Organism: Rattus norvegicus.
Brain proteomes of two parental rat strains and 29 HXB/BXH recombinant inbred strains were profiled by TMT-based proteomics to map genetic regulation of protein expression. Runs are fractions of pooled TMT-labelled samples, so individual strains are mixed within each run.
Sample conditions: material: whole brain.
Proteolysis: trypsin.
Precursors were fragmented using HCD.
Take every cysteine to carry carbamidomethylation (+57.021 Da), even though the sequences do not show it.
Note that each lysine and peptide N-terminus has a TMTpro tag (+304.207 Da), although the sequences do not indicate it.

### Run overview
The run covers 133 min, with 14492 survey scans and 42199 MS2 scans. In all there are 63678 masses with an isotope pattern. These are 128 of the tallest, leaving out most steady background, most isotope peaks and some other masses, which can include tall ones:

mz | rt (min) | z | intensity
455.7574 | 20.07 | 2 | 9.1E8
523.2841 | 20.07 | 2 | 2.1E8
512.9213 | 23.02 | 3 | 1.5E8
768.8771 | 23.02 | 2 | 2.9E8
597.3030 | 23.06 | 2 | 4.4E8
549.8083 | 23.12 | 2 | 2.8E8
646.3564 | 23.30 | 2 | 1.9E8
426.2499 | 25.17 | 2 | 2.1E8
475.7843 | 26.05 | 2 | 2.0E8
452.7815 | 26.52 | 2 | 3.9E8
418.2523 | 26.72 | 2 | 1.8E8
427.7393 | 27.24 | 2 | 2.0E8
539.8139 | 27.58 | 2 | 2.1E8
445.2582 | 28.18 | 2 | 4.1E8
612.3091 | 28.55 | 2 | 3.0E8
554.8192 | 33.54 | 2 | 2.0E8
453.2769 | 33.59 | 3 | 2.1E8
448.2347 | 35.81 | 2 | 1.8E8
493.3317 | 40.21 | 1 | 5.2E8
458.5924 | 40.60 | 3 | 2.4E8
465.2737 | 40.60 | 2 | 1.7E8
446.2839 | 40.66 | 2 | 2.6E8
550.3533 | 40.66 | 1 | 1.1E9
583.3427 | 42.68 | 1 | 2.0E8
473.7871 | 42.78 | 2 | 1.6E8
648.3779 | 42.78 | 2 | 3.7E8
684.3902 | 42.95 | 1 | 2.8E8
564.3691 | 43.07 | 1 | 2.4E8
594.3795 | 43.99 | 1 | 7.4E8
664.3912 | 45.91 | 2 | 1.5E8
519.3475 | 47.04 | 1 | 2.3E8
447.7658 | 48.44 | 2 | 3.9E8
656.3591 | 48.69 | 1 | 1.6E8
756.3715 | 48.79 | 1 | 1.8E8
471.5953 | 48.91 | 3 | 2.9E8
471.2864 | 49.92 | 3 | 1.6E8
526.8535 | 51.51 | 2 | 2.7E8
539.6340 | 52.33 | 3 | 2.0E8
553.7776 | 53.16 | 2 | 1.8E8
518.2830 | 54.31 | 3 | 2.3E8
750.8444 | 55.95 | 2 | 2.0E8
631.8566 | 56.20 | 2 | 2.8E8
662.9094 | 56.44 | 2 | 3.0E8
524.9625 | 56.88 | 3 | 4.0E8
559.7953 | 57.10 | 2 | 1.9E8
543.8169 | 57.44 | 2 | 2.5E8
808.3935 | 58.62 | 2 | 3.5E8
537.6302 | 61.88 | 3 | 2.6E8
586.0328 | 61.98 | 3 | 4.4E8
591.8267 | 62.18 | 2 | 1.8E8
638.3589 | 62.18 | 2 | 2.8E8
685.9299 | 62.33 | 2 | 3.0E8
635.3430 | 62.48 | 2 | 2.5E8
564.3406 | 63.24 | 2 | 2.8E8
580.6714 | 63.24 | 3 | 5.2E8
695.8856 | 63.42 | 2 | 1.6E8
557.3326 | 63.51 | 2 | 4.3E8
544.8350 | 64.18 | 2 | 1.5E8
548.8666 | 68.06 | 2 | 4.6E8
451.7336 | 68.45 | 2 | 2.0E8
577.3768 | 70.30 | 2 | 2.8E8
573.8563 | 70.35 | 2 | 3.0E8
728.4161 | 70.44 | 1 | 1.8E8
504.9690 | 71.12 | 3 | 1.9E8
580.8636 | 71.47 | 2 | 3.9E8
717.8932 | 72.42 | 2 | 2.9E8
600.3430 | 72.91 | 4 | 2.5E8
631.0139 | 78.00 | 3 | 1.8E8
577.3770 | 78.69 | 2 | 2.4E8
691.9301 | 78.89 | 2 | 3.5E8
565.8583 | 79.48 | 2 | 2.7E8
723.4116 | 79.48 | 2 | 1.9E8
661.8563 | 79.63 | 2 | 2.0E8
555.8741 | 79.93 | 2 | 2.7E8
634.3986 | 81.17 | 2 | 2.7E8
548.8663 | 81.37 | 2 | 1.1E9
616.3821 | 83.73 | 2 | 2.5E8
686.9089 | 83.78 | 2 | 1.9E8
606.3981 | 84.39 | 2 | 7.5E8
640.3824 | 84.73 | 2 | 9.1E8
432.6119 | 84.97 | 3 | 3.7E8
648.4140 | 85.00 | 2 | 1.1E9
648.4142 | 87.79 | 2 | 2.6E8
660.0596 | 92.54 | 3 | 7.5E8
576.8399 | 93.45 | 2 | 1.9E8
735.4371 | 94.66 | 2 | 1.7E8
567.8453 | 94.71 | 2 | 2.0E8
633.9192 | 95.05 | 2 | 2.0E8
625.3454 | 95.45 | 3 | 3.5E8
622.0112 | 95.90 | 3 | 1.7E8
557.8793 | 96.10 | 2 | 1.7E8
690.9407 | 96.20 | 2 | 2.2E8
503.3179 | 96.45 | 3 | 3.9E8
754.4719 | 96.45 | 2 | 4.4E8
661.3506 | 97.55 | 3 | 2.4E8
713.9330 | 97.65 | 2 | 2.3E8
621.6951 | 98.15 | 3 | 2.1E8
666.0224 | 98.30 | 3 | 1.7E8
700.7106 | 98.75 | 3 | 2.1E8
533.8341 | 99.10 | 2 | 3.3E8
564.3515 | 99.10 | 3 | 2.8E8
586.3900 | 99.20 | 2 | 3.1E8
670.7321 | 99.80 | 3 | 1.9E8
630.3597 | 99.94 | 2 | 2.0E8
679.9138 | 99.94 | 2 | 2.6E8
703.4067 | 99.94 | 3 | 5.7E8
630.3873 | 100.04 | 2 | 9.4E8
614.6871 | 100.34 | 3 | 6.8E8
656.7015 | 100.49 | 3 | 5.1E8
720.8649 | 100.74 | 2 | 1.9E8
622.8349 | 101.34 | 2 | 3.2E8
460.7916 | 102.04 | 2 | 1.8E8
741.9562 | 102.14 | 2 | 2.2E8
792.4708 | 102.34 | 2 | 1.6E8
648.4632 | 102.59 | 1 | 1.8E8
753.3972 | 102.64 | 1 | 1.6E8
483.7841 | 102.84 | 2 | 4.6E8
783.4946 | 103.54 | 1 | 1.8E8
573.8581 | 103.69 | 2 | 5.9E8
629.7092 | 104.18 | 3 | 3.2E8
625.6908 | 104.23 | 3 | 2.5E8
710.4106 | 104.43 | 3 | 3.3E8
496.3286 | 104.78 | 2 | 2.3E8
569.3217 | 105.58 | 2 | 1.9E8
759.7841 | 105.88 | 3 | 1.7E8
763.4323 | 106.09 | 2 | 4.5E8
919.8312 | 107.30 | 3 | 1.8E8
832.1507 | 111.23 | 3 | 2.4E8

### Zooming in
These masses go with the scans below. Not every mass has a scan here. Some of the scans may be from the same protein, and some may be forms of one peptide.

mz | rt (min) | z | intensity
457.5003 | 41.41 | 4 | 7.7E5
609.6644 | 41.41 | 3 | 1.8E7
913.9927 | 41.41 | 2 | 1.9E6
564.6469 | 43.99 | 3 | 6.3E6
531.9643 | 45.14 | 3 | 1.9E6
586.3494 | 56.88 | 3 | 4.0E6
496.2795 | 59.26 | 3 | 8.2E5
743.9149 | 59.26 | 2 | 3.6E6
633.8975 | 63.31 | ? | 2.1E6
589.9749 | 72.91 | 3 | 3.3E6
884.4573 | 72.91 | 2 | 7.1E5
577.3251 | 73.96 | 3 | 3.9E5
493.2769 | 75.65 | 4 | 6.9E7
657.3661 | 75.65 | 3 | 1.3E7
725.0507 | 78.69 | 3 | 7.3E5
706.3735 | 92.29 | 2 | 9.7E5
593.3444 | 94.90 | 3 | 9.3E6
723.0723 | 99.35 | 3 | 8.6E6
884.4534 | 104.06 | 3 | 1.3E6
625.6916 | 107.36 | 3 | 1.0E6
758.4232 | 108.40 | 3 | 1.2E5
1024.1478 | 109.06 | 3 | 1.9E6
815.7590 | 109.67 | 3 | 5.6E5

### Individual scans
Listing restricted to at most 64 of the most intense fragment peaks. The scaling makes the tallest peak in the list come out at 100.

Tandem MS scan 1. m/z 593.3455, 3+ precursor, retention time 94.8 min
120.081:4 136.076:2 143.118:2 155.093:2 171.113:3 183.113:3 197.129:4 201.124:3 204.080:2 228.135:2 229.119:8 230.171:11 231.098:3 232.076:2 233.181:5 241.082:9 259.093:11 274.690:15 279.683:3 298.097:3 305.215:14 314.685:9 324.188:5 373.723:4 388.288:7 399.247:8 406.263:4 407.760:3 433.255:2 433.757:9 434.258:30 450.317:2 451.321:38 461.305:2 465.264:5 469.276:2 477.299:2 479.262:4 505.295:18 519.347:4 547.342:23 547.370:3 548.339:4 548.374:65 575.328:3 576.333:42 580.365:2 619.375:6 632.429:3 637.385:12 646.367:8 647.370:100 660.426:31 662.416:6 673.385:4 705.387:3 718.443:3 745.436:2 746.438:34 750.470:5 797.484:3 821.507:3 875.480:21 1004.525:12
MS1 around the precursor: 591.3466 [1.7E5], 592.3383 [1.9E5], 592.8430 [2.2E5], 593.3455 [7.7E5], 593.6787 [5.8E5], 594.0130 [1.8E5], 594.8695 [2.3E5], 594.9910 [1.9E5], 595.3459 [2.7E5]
Annotated peaks: 305.215: tag ion; 399.247: b4^2; 406.263: a1; 434.258: b1; 451.321: y1; 479.262: b5^2; 519.347: a2; 547.342: b2; 580.365: y2; 619.375: y3-18; 632.429: a3; 637.385: y3; 660.426: b3; 750.470: y4; 797.484: b4; 821.507: y5
Interpretation: EILHCALGEK 99%
Probably mixed in: EAAAVEELNPK, 3+, precursor 593.68. Ions: 505.295: b2; 548.374: y2; 576.333: b3; 647.370: b4; 662.416: y3; 746.438: b5; 875.480: b6; 1004.525: b7

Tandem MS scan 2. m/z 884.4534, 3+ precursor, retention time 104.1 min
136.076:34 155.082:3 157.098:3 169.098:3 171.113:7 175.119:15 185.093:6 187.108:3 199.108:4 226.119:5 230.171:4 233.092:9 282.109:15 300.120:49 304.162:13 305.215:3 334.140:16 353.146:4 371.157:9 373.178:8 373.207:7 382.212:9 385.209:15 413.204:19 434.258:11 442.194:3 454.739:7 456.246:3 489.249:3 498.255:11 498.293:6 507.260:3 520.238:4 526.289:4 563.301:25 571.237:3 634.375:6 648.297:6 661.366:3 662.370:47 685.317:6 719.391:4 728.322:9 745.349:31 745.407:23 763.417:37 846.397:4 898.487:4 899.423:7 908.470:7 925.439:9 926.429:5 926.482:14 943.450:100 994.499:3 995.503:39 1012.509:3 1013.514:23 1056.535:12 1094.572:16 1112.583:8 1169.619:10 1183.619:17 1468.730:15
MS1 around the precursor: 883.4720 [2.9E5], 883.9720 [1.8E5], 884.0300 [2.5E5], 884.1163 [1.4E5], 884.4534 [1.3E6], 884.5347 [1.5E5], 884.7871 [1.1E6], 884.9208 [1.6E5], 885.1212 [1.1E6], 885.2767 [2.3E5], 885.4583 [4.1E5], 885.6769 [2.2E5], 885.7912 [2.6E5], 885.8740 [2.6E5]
Annotated peaks: 136.076: immonium Y; 155.082: internal PG; 157.098: internal PS-28; 169.098: internal AP; 171.113: internal VA; 175.119: y1; 185.093: internal PS; 187.108: internal SV; 199.108: internal PT; 226.119: internal PGA; 282.109: internal PSD-18; 300.120: internal PSD; 304.162: y2; 305.215: tag ion; 371.157: internal APSD; 373.178: y7^2; 413.204: internal PSDL; 434.258: b1; 442.194: internal PGASE; 520.238: y4; 526.289: internal PSDLL; 563.301: b2; 571.237: internal PGASEE; 634.375: a3; 648.297: y6; 662.370: b3; 728.322: y7-17; 745.349: y7; 745.407: b4-18; 763.417: b4; 846.397: y8; 898.487: a5; 908.470: b5-18; 925.439: y9-18; 926.429: y9-17; 926.482: b5; 943.450: y9; 995.503: y19^2; 1013.514: b6; 1056.535: y10; 1094.572: b7-18; 1112.583: b7; 1169.619: y11; 1183.619: b8; 1468.730: y14
Interpretation: EEVTYSVAPSDLLPTPGASEER 99%

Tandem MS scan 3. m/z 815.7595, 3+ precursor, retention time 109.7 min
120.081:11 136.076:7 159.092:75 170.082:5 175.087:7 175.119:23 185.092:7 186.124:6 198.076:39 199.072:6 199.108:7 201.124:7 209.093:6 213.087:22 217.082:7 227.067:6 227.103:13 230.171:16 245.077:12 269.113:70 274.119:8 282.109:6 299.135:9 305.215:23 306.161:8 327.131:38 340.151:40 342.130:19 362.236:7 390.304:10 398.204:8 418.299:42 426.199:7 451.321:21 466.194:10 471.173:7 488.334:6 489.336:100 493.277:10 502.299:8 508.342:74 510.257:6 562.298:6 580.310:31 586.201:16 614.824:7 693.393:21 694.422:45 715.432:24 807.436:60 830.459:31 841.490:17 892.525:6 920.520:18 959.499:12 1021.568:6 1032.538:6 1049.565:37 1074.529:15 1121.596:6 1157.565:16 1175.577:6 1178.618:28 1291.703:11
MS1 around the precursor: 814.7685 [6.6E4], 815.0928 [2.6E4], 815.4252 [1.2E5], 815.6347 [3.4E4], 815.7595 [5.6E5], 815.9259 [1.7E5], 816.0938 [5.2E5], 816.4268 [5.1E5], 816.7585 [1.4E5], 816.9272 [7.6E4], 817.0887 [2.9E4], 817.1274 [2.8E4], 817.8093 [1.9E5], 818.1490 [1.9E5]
Annotated peaks: 120.081: immonium F; 159.092: immonium W; 199.072: internal DT-18; 199.108: internal PE-28; 201.124: internal TV; 209.093: internal PE-18; 217.082: internal DT; 227.067: internal ED-18; 227.103: internal PE; 245.077: internal ED; 274.119: internal SW; 305.215: tag ion; 342.130: internal PED; 390.304: a1; 418.299: b1; 451.321: y1; 471.173: internal PEDE; 489.336: b2; 508.342: y2; 586.201: internal PEDED; 694.422: y3; 715.432: b4; 830.459: b5; 841.490: y4; 959.499: b6; 1074.529: b7; 1157.565: b8-18; 1175.577: b8
Interpretation: IAPEDEDTVGSWFWGK 99%

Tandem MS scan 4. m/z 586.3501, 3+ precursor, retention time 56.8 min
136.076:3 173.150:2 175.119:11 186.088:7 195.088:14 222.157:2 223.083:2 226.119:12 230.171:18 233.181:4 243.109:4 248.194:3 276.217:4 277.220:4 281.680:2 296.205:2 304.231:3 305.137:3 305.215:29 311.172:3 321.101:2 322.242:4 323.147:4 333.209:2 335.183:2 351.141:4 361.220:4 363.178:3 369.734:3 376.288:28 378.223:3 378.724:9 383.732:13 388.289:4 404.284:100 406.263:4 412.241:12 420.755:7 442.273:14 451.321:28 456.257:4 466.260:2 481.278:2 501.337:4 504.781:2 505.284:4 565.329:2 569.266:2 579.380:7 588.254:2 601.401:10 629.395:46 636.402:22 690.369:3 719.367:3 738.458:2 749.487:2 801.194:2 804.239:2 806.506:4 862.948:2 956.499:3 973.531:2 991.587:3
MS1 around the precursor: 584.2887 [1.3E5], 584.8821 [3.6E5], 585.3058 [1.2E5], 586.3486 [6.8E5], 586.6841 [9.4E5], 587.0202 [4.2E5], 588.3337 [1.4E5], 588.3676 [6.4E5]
Annotated peaks: 186.088: internal GQ; 195.088: internal HG; 226.119: internal PQ; 243.109: internal GQG; 281.680: y2-17^2; 305.215: tag ion; 323.147: internal QHG; 363.178: internal PQH; 376.288: a1; 383.732: b4^2; 404.284: b1; 412.241: b5^2; 451.321: y1; 501.337: b2; 504.781: b7^2; 579.380: y2; 601.401: a3; 629.395: b3; 636.402: y3; 749.487: y4; 806.506: y5; 991.587: y7
Interpretation: VPQHGQGLGQK 99%

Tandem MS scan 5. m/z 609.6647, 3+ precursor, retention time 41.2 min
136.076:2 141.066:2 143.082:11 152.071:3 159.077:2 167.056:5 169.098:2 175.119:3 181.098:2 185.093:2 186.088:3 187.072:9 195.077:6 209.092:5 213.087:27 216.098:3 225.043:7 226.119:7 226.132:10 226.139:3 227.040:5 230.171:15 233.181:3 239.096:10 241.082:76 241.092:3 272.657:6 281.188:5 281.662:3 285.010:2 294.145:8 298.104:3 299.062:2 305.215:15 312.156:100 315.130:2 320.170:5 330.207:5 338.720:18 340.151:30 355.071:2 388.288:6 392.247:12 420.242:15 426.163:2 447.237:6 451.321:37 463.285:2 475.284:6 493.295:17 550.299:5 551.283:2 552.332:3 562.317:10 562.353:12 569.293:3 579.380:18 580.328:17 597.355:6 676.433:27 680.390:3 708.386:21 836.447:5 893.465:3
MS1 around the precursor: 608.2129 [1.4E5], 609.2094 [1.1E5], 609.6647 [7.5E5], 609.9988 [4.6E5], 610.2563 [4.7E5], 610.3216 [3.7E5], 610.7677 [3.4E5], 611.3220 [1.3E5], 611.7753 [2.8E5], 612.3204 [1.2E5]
Annotated peaks: 305.215: tag ion; 315.130: internal QGE; 330.207: y3-17^2; 338.720: y3^2; 392.247: b1; 451.321: y1; 475.284: b2-18; 493.295: b2; 552.332: a3; 562.317: b3-18; 562.353: y2-17; 579.380: y2; 580.328: b3; 676.433: y3; 680.390: a4; 708.386: b4; 836.447: b5; 893.465: b6
Interpretation: STSQQGEEPQK 99%

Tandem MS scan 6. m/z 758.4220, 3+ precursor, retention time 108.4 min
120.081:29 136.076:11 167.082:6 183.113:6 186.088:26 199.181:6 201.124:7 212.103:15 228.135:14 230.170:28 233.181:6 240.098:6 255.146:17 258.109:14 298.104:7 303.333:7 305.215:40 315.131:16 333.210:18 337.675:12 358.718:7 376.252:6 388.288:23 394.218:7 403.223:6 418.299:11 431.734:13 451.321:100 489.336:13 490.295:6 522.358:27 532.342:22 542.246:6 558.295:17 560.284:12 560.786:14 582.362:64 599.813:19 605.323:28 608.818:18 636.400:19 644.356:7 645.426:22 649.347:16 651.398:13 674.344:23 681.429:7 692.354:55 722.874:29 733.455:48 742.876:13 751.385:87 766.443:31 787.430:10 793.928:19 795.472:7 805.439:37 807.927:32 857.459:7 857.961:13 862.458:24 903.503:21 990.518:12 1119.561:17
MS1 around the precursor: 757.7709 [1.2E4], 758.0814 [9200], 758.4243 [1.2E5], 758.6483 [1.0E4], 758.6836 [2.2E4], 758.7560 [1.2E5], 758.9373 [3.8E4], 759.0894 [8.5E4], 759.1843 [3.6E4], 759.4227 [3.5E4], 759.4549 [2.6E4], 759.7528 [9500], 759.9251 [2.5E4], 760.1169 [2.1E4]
Annotated peaks: 120.081: immonium F; 305.215: tag ion; 315.131: internal GQE; 451.321: y1; 490.295: b2; 582.362: y2; 605.323: b3; 674.344: b4-18; 681.429: y3; 692.354: b4; 787.430: b5-18; 795.472: y4; 805.439: b5; 862.458: b6; 990.518: b7; 1119.561: b8
Interpretation: GQDSLGQEVLFNVMK 99%

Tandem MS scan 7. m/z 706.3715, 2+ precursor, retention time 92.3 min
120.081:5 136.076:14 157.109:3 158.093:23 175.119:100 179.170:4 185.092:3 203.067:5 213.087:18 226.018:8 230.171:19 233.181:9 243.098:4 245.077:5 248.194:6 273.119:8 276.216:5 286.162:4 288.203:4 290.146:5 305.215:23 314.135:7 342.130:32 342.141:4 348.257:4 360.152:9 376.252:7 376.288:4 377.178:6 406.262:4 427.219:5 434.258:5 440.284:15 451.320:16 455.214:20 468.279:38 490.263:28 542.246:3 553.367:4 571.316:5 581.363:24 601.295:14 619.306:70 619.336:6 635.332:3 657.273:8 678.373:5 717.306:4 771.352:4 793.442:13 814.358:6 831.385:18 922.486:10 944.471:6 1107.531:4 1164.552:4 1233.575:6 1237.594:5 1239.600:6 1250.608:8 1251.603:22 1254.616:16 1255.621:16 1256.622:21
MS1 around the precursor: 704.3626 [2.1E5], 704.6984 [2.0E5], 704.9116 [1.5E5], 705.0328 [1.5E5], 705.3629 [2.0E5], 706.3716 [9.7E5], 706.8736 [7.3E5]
Annotated peaks: 136.076: immonium Y; 157.109: y1-18; 158.093: y1-17; 175.119: y1; 185.092: internal PD-28; 203.067: internal SD; 213.087: internal PD; 245.077: internal DE; 273.119: y2-17; 290.146: y2; 305.215: tag ion; 342.130: internal PDE; 360.152: y3-17; 377.178: y3; 440.284: a1; 455.214: internal LPDE; 468.279: b1; 490.263: y4; 542.246: internal PDELS; 553.367: a2; 581.363: b2; 601.295: y5-18; 619.306: y5; 657.273: internal PDELSD; 717.306: y6-17; 793.442: b4; 814.358: y7-17; 831.385: y7; 922.486: b5; 944.471: y8
Interpretation: YLPDELSDR 99%

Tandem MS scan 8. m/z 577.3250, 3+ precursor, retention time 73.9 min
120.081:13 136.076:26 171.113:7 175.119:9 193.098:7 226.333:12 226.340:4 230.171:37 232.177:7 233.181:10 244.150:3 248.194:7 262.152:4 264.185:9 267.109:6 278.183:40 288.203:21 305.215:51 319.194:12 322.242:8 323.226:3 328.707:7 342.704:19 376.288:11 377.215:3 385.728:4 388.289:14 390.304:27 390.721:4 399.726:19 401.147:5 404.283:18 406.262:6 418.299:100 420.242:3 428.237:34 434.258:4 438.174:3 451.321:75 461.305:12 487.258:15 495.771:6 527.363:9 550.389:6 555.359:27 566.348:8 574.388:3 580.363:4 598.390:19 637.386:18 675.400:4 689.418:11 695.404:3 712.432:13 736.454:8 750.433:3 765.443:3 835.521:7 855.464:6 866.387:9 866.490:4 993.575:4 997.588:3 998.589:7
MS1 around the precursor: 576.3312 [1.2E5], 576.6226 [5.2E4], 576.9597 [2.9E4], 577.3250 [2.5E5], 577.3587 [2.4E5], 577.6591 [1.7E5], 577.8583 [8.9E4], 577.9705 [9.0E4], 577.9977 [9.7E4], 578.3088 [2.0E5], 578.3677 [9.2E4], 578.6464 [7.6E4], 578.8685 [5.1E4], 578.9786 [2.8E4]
Annotated peaks: 120.081: immonium F; 136.076: immonium Y; 267.109: internal HE; 278.183: b2^2; 305.215: tag ion; 342.704: b3^2; 390.304: a1; 390.721: b4-18^2; 399.726: b4^2; 418.299: b1; 428.237: b5^2; 438.174: internal HENG; 451.321: y1; 527.363: a2; 555.359: b2; 598.390: y2; 695.404: y3-17; 712.432: y3; 855.464: b5
Interpretation: IHENGYNFK 99%

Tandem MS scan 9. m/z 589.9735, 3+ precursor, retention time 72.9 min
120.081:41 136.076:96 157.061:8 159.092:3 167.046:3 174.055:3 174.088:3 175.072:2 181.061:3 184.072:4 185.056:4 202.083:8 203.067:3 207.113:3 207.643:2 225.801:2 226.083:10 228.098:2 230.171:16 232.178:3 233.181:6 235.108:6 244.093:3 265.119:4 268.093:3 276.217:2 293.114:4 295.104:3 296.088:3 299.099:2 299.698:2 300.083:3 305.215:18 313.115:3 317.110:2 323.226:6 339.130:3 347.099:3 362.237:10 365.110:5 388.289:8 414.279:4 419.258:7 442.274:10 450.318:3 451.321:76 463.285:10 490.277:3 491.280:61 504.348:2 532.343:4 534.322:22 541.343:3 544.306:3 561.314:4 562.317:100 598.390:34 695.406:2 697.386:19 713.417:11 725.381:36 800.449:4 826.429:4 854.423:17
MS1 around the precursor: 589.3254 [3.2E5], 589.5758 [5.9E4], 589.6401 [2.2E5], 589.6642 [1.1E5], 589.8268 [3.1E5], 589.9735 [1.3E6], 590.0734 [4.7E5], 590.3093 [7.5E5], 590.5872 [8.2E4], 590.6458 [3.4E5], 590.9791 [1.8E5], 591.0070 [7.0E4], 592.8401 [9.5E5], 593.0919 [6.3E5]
Annotated peaks: 120.081: immonium F; 136.076: immonium Y; 174.088: internal NS-28; 175.072: internal SD-28; 184.072: internal NS-18; 185.056: internal SD-18; 202.083: internal NS; 203.067: internal SD; 207.113: internal AY-28; 226.083: internal EN-18; 235.108: internal AY; 244.093: internal EN; 265.119: internal YE-28; 293.114: internal YE; 299.099: internal NSD-18; 299.698: y2^2; 305.215: tag ion; 317.110: internal NSD; 362.237: b1; 451.321: y1; 463.285: a2; 491.280: b2; 534.322: a3; 544.306: b3-18; 562.317: b3; 598.390: y2; 695.406: y3-18; 697.386: a4; 713.417: y3; 725.381: b4; 800.449: y4; 826.429: a5; 854.423: b5
Interpretation: GEAYENSDFK 99%

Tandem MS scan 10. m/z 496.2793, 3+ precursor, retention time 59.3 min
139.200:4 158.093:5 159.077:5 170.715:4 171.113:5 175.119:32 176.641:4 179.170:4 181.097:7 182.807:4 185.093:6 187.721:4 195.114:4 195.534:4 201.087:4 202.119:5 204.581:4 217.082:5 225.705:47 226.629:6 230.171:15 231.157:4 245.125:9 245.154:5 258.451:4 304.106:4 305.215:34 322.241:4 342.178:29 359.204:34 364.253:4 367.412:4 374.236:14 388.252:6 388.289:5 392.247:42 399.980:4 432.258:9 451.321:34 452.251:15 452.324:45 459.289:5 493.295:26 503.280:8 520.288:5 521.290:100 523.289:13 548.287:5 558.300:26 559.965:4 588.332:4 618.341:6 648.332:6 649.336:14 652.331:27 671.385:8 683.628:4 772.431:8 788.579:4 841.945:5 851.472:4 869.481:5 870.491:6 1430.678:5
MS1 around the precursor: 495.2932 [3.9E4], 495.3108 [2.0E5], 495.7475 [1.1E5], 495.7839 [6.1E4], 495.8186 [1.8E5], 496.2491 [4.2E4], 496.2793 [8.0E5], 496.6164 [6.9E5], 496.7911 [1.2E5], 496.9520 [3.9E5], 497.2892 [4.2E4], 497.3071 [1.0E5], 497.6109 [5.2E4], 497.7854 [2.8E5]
Annotated peaks: 158.093: y1-17; 175.119: y1; 185.093: internal PS; 195.114: internal PP; 245.125: y2-17; 305.215: tag ion; 342.178: y3-17; 359.204: y3; 364.253: a1; 392.247: b1; 493.295: a2; 503.280: b2-18; 521.290: b2; 558.300: y5; 618.341: b3; 671.385: y6; 772.431: y7; 851.472: y8-18; 869.481: y8
Interpretation: SEPPTLAQPSR 99%

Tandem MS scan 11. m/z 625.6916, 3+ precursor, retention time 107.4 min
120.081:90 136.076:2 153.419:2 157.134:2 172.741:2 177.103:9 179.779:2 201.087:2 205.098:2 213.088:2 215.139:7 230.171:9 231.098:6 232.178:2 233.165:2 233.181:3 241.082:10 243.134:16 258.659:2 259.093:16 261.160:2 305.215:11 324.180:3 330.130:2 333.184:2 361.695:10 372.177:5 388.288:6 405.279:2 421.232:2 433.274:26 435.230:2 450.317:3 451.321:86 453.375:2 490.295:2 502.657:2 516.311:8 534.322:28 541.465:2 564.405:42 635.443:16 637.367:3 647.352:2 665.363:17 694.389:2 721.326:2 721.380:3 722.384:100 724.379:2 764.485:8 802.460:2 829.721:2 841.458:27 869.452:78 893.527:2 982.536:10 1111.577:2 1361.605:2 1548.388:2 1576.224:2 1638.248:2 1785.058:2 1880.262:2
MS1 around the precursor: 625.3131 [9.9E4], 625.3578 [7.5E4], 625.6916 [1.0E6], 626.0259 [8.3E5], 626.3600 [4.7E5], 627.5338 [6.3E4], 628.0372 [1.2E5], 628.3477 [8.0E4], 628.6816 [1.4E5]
Annotated peaks: 120.081: immonium F; 177.103: internal GF-28; 201.087: internal EA; 205.098: internal GF; 215.139: internal LE-28; 231.098: internal EE-28; 233.165: internal FL-28; 241.082: internal EE-18; 243.134: internal LE; 259.093: internal EE; 261.160: internal FL; 305.215: tag ion; 330.130: internal EEA; 372.177: internal LEE; 405.279: a1; 433.274: b1; 451.321: y1; 516.311: b2-18; 534.322: b2; 564.405: y2; 635.443: y3; 637.367: a3; 647.352: b3-18; 665.363: b3; 694.389: a4; 722.384: b4; 764.485: y4; 841.458: a5; 869.452: b5; 893.527: y5; 982.536: b6; 1111.577: b7
Interpretation: QTMGFLEEALK 99%

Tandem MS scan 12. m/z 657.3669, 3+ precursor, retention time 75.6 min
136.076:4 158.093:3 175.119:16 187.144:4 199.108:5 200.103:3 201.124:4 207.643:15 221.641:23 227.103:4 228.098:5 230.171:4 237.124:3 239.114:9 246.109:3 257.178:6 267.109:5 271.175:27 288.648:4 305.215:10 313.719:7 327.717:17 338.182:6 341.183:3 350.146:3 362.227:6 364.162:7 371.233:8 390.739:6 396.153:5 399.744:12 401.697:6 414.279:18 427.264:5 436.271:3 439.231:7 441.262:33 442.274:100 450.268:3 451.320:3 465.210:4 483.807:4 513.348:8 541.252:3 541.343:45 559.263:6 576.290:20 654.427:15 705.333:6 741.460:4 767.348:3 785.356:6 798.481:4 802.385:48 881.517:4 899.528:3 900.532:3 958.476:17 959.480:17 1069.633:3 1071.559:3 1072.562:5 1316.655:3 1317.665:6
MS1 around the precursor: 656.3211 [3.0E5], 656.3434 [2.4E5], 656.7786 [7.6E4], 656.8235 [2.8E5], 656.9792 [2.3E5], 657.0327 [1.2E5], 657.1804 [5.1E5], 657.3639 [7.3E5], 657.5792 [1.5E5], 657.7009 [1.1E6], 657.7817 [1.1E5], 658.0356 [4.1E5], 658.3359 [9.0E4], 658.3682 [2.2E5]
Annotated peaks: 136.076: immonium Y; 158.093: y1-17; 175.119: y1; 199.108: internal PE-28; 201.124: internal LS; 221.641: b1^2; 227.103: internal PE; 228.098: internal SGT-18; 239.114: internal HT; 246.109: internal SGT; 267.109: internal EH; 271.175: b2^2; 288.648: y4^2; 305.215: tag ion; 327.717: b3^2; 338.182: y2; 362.227: b4-18^2; 364.162: internal PEH; 371.233: b4^2; 390.739: b5-18^2; 399.744: b5^2; 401.697: y6^2; 414.279: a1; 439.231: y3; 441.262: b6-18^2; 442.274: b1; 450.268: b6^2; 465.210: internal PEHT; 513.348: a2; 541.343: b2; 559.263: y4-17; 576.290: y4; 654.427: b3; 705.333: y5; 741.460: b4; 785.356: y6-17; 798.481: b5; 802.385: y6; 881.517: b6-18; 899.528: b6; 900.532: b6 isotope; 958.476: y8; 959.480: y8 isotope; 1069.633: b8; 1071.559: y9; 1316.655: y12
Interpretation: HVLSGTLGVPEHTYR 99%

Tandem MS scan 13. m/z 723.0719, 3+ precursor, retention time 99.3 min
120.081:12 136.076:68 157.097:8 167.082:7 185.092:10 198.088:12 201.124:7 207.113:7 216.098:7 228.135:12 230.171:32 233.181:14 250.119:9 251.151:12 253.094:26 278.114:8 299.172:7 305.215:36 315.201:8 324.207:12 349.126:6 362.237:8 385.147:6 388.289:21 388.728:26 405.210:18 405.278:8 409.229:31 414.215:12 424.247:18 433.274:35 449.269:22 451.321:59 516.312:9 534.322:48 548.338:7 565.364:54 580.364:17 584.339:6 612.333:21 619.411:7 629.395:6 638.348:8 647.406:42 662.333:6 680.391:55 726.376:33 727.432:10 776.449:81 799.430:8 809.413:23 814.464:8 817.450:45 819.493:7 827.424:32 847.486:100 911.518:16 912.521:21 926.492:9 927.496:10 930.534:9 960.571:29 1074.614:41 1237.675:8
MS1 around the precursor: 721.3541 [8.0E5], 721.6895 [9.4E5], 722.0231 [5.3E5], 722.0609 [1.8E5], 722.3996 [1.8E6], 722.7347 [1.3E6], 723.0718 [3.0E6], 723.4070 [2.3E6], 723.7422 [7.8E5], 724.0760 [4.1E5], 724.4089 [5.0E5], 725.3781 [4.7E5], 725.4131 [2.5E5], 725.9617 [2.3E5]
Annotated peaks: 136.076: immonium Y; 228.135: internal LN; 250.119: internal NY-28; 251.151: internal LH; 253.094: internal HD; 278.114: internal NY; 299.172: internal ALN; 305.215: tag ion; 405.278: a1; 409.229: y4^2; 414.215: internal YLH; 433.274: b1; 451.321: y1; 516.312: b2-18; 534.322: b2; 548.338: y2-17; 565.364: y2; 619.411: a3; 629.395: b3-18; 647.406: b3; 680.391: y3; 776.449: b4; 817.450: y4; 819.493: a5; 847.486: b5; 912.521: y5-18; 930.534: y5; 960.571: b6; 1074.614: b7; 1237.675: b8
Interpretation: QTLEALNYLHDNK 99%

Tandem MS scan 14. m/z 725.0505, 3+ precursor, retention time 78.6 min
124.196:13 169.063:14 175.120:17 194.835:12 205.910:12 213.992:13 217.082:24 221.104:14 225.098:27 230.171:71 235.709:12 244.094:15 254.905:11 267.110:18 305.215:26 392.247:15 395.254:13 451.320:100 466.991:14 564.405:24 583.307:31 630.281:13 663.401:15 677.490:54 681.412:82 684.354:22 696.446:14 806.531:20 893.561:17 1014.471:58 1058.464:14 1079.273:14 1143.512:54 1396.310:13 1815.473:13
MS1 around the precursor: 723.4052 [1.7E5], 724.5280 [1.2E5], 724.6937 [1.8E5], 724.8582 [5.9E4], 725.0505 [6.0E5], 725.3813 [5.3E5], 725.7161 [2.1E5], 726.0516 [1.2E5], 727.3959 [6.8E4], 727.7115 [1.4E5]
Annotated peaks: 217.082: internal DT; 225.098: internal HS; 244.094: internal QD; 267.110: internal EH; 305.215: tag ion; 395.254: y4-17^2; 451.320: y1; 564.405: y2; 583.307: b2; 677.490: y3; 684.354: b3; 806.531: y4; 893.561: y5; 1014.471: b6; 1143.512: b7
Interpretation: YDTSQDEHSELLK 99%

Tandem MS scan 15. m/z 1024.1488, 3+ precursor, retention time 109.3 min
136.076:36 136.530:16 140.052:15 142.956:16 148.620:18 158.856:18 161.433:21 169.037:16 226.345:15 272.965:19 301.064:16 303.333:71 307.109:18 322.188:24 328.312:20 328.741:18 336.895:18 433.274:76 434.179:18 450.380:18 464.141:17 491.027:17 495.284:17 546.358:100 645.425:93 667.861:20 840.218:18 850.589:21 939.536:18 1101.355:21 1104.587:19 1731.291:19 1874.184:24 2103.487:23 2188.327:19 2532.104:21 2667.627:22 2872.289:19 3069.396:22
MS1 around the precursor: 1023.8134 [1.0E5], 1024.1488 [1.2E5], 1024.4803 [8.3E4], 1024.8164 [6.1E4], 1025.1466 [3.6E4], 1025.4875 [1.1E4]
Annotated peaks: 136.076: immonium Y; 322.188: y2; 433.274: b1
Interpretation: QQYFTQRSAFDQCADSAQPGGTFR 60% / NTSTSSSASGGLSM(+15.99)TVEGPEGSEREHR 5%
More than one peptide fits the precursor and some of the fragments.

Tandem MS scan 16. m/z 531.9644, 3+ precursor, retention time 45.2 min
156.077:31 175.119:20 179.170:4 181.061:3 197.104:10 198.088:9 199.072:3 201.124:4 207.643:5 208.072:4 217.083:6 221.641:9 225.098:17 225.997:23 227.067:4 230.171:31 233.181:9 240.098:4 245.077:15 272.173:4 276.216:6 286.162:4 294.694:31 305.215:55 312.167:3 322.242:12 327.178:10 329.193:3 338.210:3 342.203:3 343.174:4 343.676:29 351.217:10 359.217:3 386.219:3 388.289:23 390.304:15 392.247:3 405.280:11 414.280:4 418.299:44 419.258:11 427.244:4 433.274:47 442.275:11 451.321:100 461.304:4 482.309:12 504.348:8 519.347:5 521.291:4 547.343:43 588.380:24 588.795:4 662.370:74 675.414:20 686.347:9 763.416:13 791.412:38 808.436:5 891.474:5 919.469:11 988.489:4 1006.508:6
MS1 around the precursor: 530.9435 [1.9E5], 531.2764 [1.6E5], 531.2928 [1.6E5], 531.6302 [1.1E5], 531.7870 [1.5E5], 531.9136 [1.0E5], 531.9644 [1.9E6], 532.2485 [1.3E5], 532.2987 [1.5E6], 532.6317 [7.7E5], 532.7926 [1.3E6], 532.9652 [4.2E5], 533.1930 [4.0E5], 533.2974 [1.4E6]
Annotated peaks: 197.104: internal SH-28; 217.083: internal ED-28; 225.098: internal SH; 227.067: internal ED-18; 245.077: internal ED; 294.694: y2^2; 305.215: tag ion; 338.210: y3^2; 390.304: a1; 418.299: b1; 451.321: y1; 519.347: a2; 547.343: b2; 588.380: y2; 588.795: y7^2; 662.370: b3; 675.414: y3; 763.416: a4; 791.412: b4; 891.474: a5; 919.469: b5; 988.489: b6-18; 1006.508: b6
Interpretation: LEDEQSHK 95%

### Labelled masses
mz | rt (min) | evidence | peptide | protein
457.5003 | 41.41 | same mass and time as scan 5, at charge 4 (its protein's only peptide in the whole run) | STSQQGEEPQK | Syn3 (rests on one peptide)
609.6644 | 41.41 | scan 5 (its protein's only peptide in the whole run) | STSQQGEEPQK | Syn3 (rests on one peptide)
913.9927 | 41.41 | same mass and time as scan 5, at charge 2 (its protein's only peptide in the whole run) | STSQQGEEPQK | Syn3 (rests on one peptide)
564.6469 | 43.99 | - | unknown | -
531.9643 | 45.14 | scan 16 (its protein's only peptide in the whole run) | LEDEQSHK | Hgsnat (rests on one peptide)
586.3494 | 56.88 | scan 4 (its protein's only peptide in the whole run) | VPQHGQGLGQK | Plxnb1 (rests on one peptide)
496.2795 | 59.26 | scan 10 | SEPPTLAQPSR | Slk
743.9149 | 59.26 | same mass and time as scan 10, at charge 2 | SEPPTLAQPSR | Slk
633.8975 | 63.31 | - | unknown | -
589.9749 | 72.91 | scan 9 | GEAYENSDFK | Gprasp1
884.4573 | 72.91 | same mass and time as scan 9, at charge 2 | GEAYENSDFK | Gprasp1
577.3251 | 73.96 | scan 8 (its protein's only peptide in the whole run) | IHENGYNFK | Nek6 (or a close relative) (rests on one peptide)
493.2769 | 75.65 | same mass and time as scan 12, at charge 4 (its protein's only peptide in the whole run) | HVLSGTLGVPEHTYR | Thy1 (rests on one peptide)
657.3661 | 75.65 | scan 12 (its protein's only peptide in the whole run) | HVLSGTLGVPEHTYR | Thy1 (rests on one peptide)
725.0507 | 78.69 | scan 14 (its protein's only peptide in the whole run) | YDTSQDEHSELLK | Ccdc136 (rests on one peptide)
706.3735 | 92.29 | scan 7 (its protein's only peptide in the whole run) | YLPDELSDR | Lonrf2 (rests on one peptide)
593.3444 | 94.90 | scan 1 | EILHCALGEK | Sphkap
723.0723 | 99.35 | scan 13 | QTLEALNYLHDNK | Slk
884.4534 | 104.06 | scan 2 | EEVTYSVAPSDLLPTPGASEER | Sphkap
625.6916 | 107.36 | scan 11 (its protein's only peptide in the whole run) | QTMGFLEEALK | Exoc8 (rests on one peptide)
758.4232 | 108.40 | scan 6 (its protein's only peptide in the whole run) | GQDSLGQEVLFNVMK | Evi5l (rests on one peptide)
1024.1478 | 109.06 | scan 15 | QQYFTQRSAFDQCADSAQPGGTFR (uncertain) | Ube3c, if the peptide is right
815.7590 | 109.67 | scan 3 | IAPEDEDTVGSWFWGK | Gprasp1

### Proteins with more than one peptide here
- Scans 1 and 2: 2 peptides of A-kinase anchor protein SPHKAP (Sphkap, P0C6C0). These scans cover residues 260-269 and 571-592 of its 1683 residues.
- Scans 3 and 9: 2 peptides of G-protein coupled receptor-associated sorting protein 1 (Gprasp1, Q920R4). These scans cover residues 181-190 and 800-815 of its 1346 residues.
- Scans 10 and 13: 2 peptides of STE20-like serine/threonine-protein kinase (Slk, O08815). These scans cover residues 138-150 and 250-260 of its 1206 residues.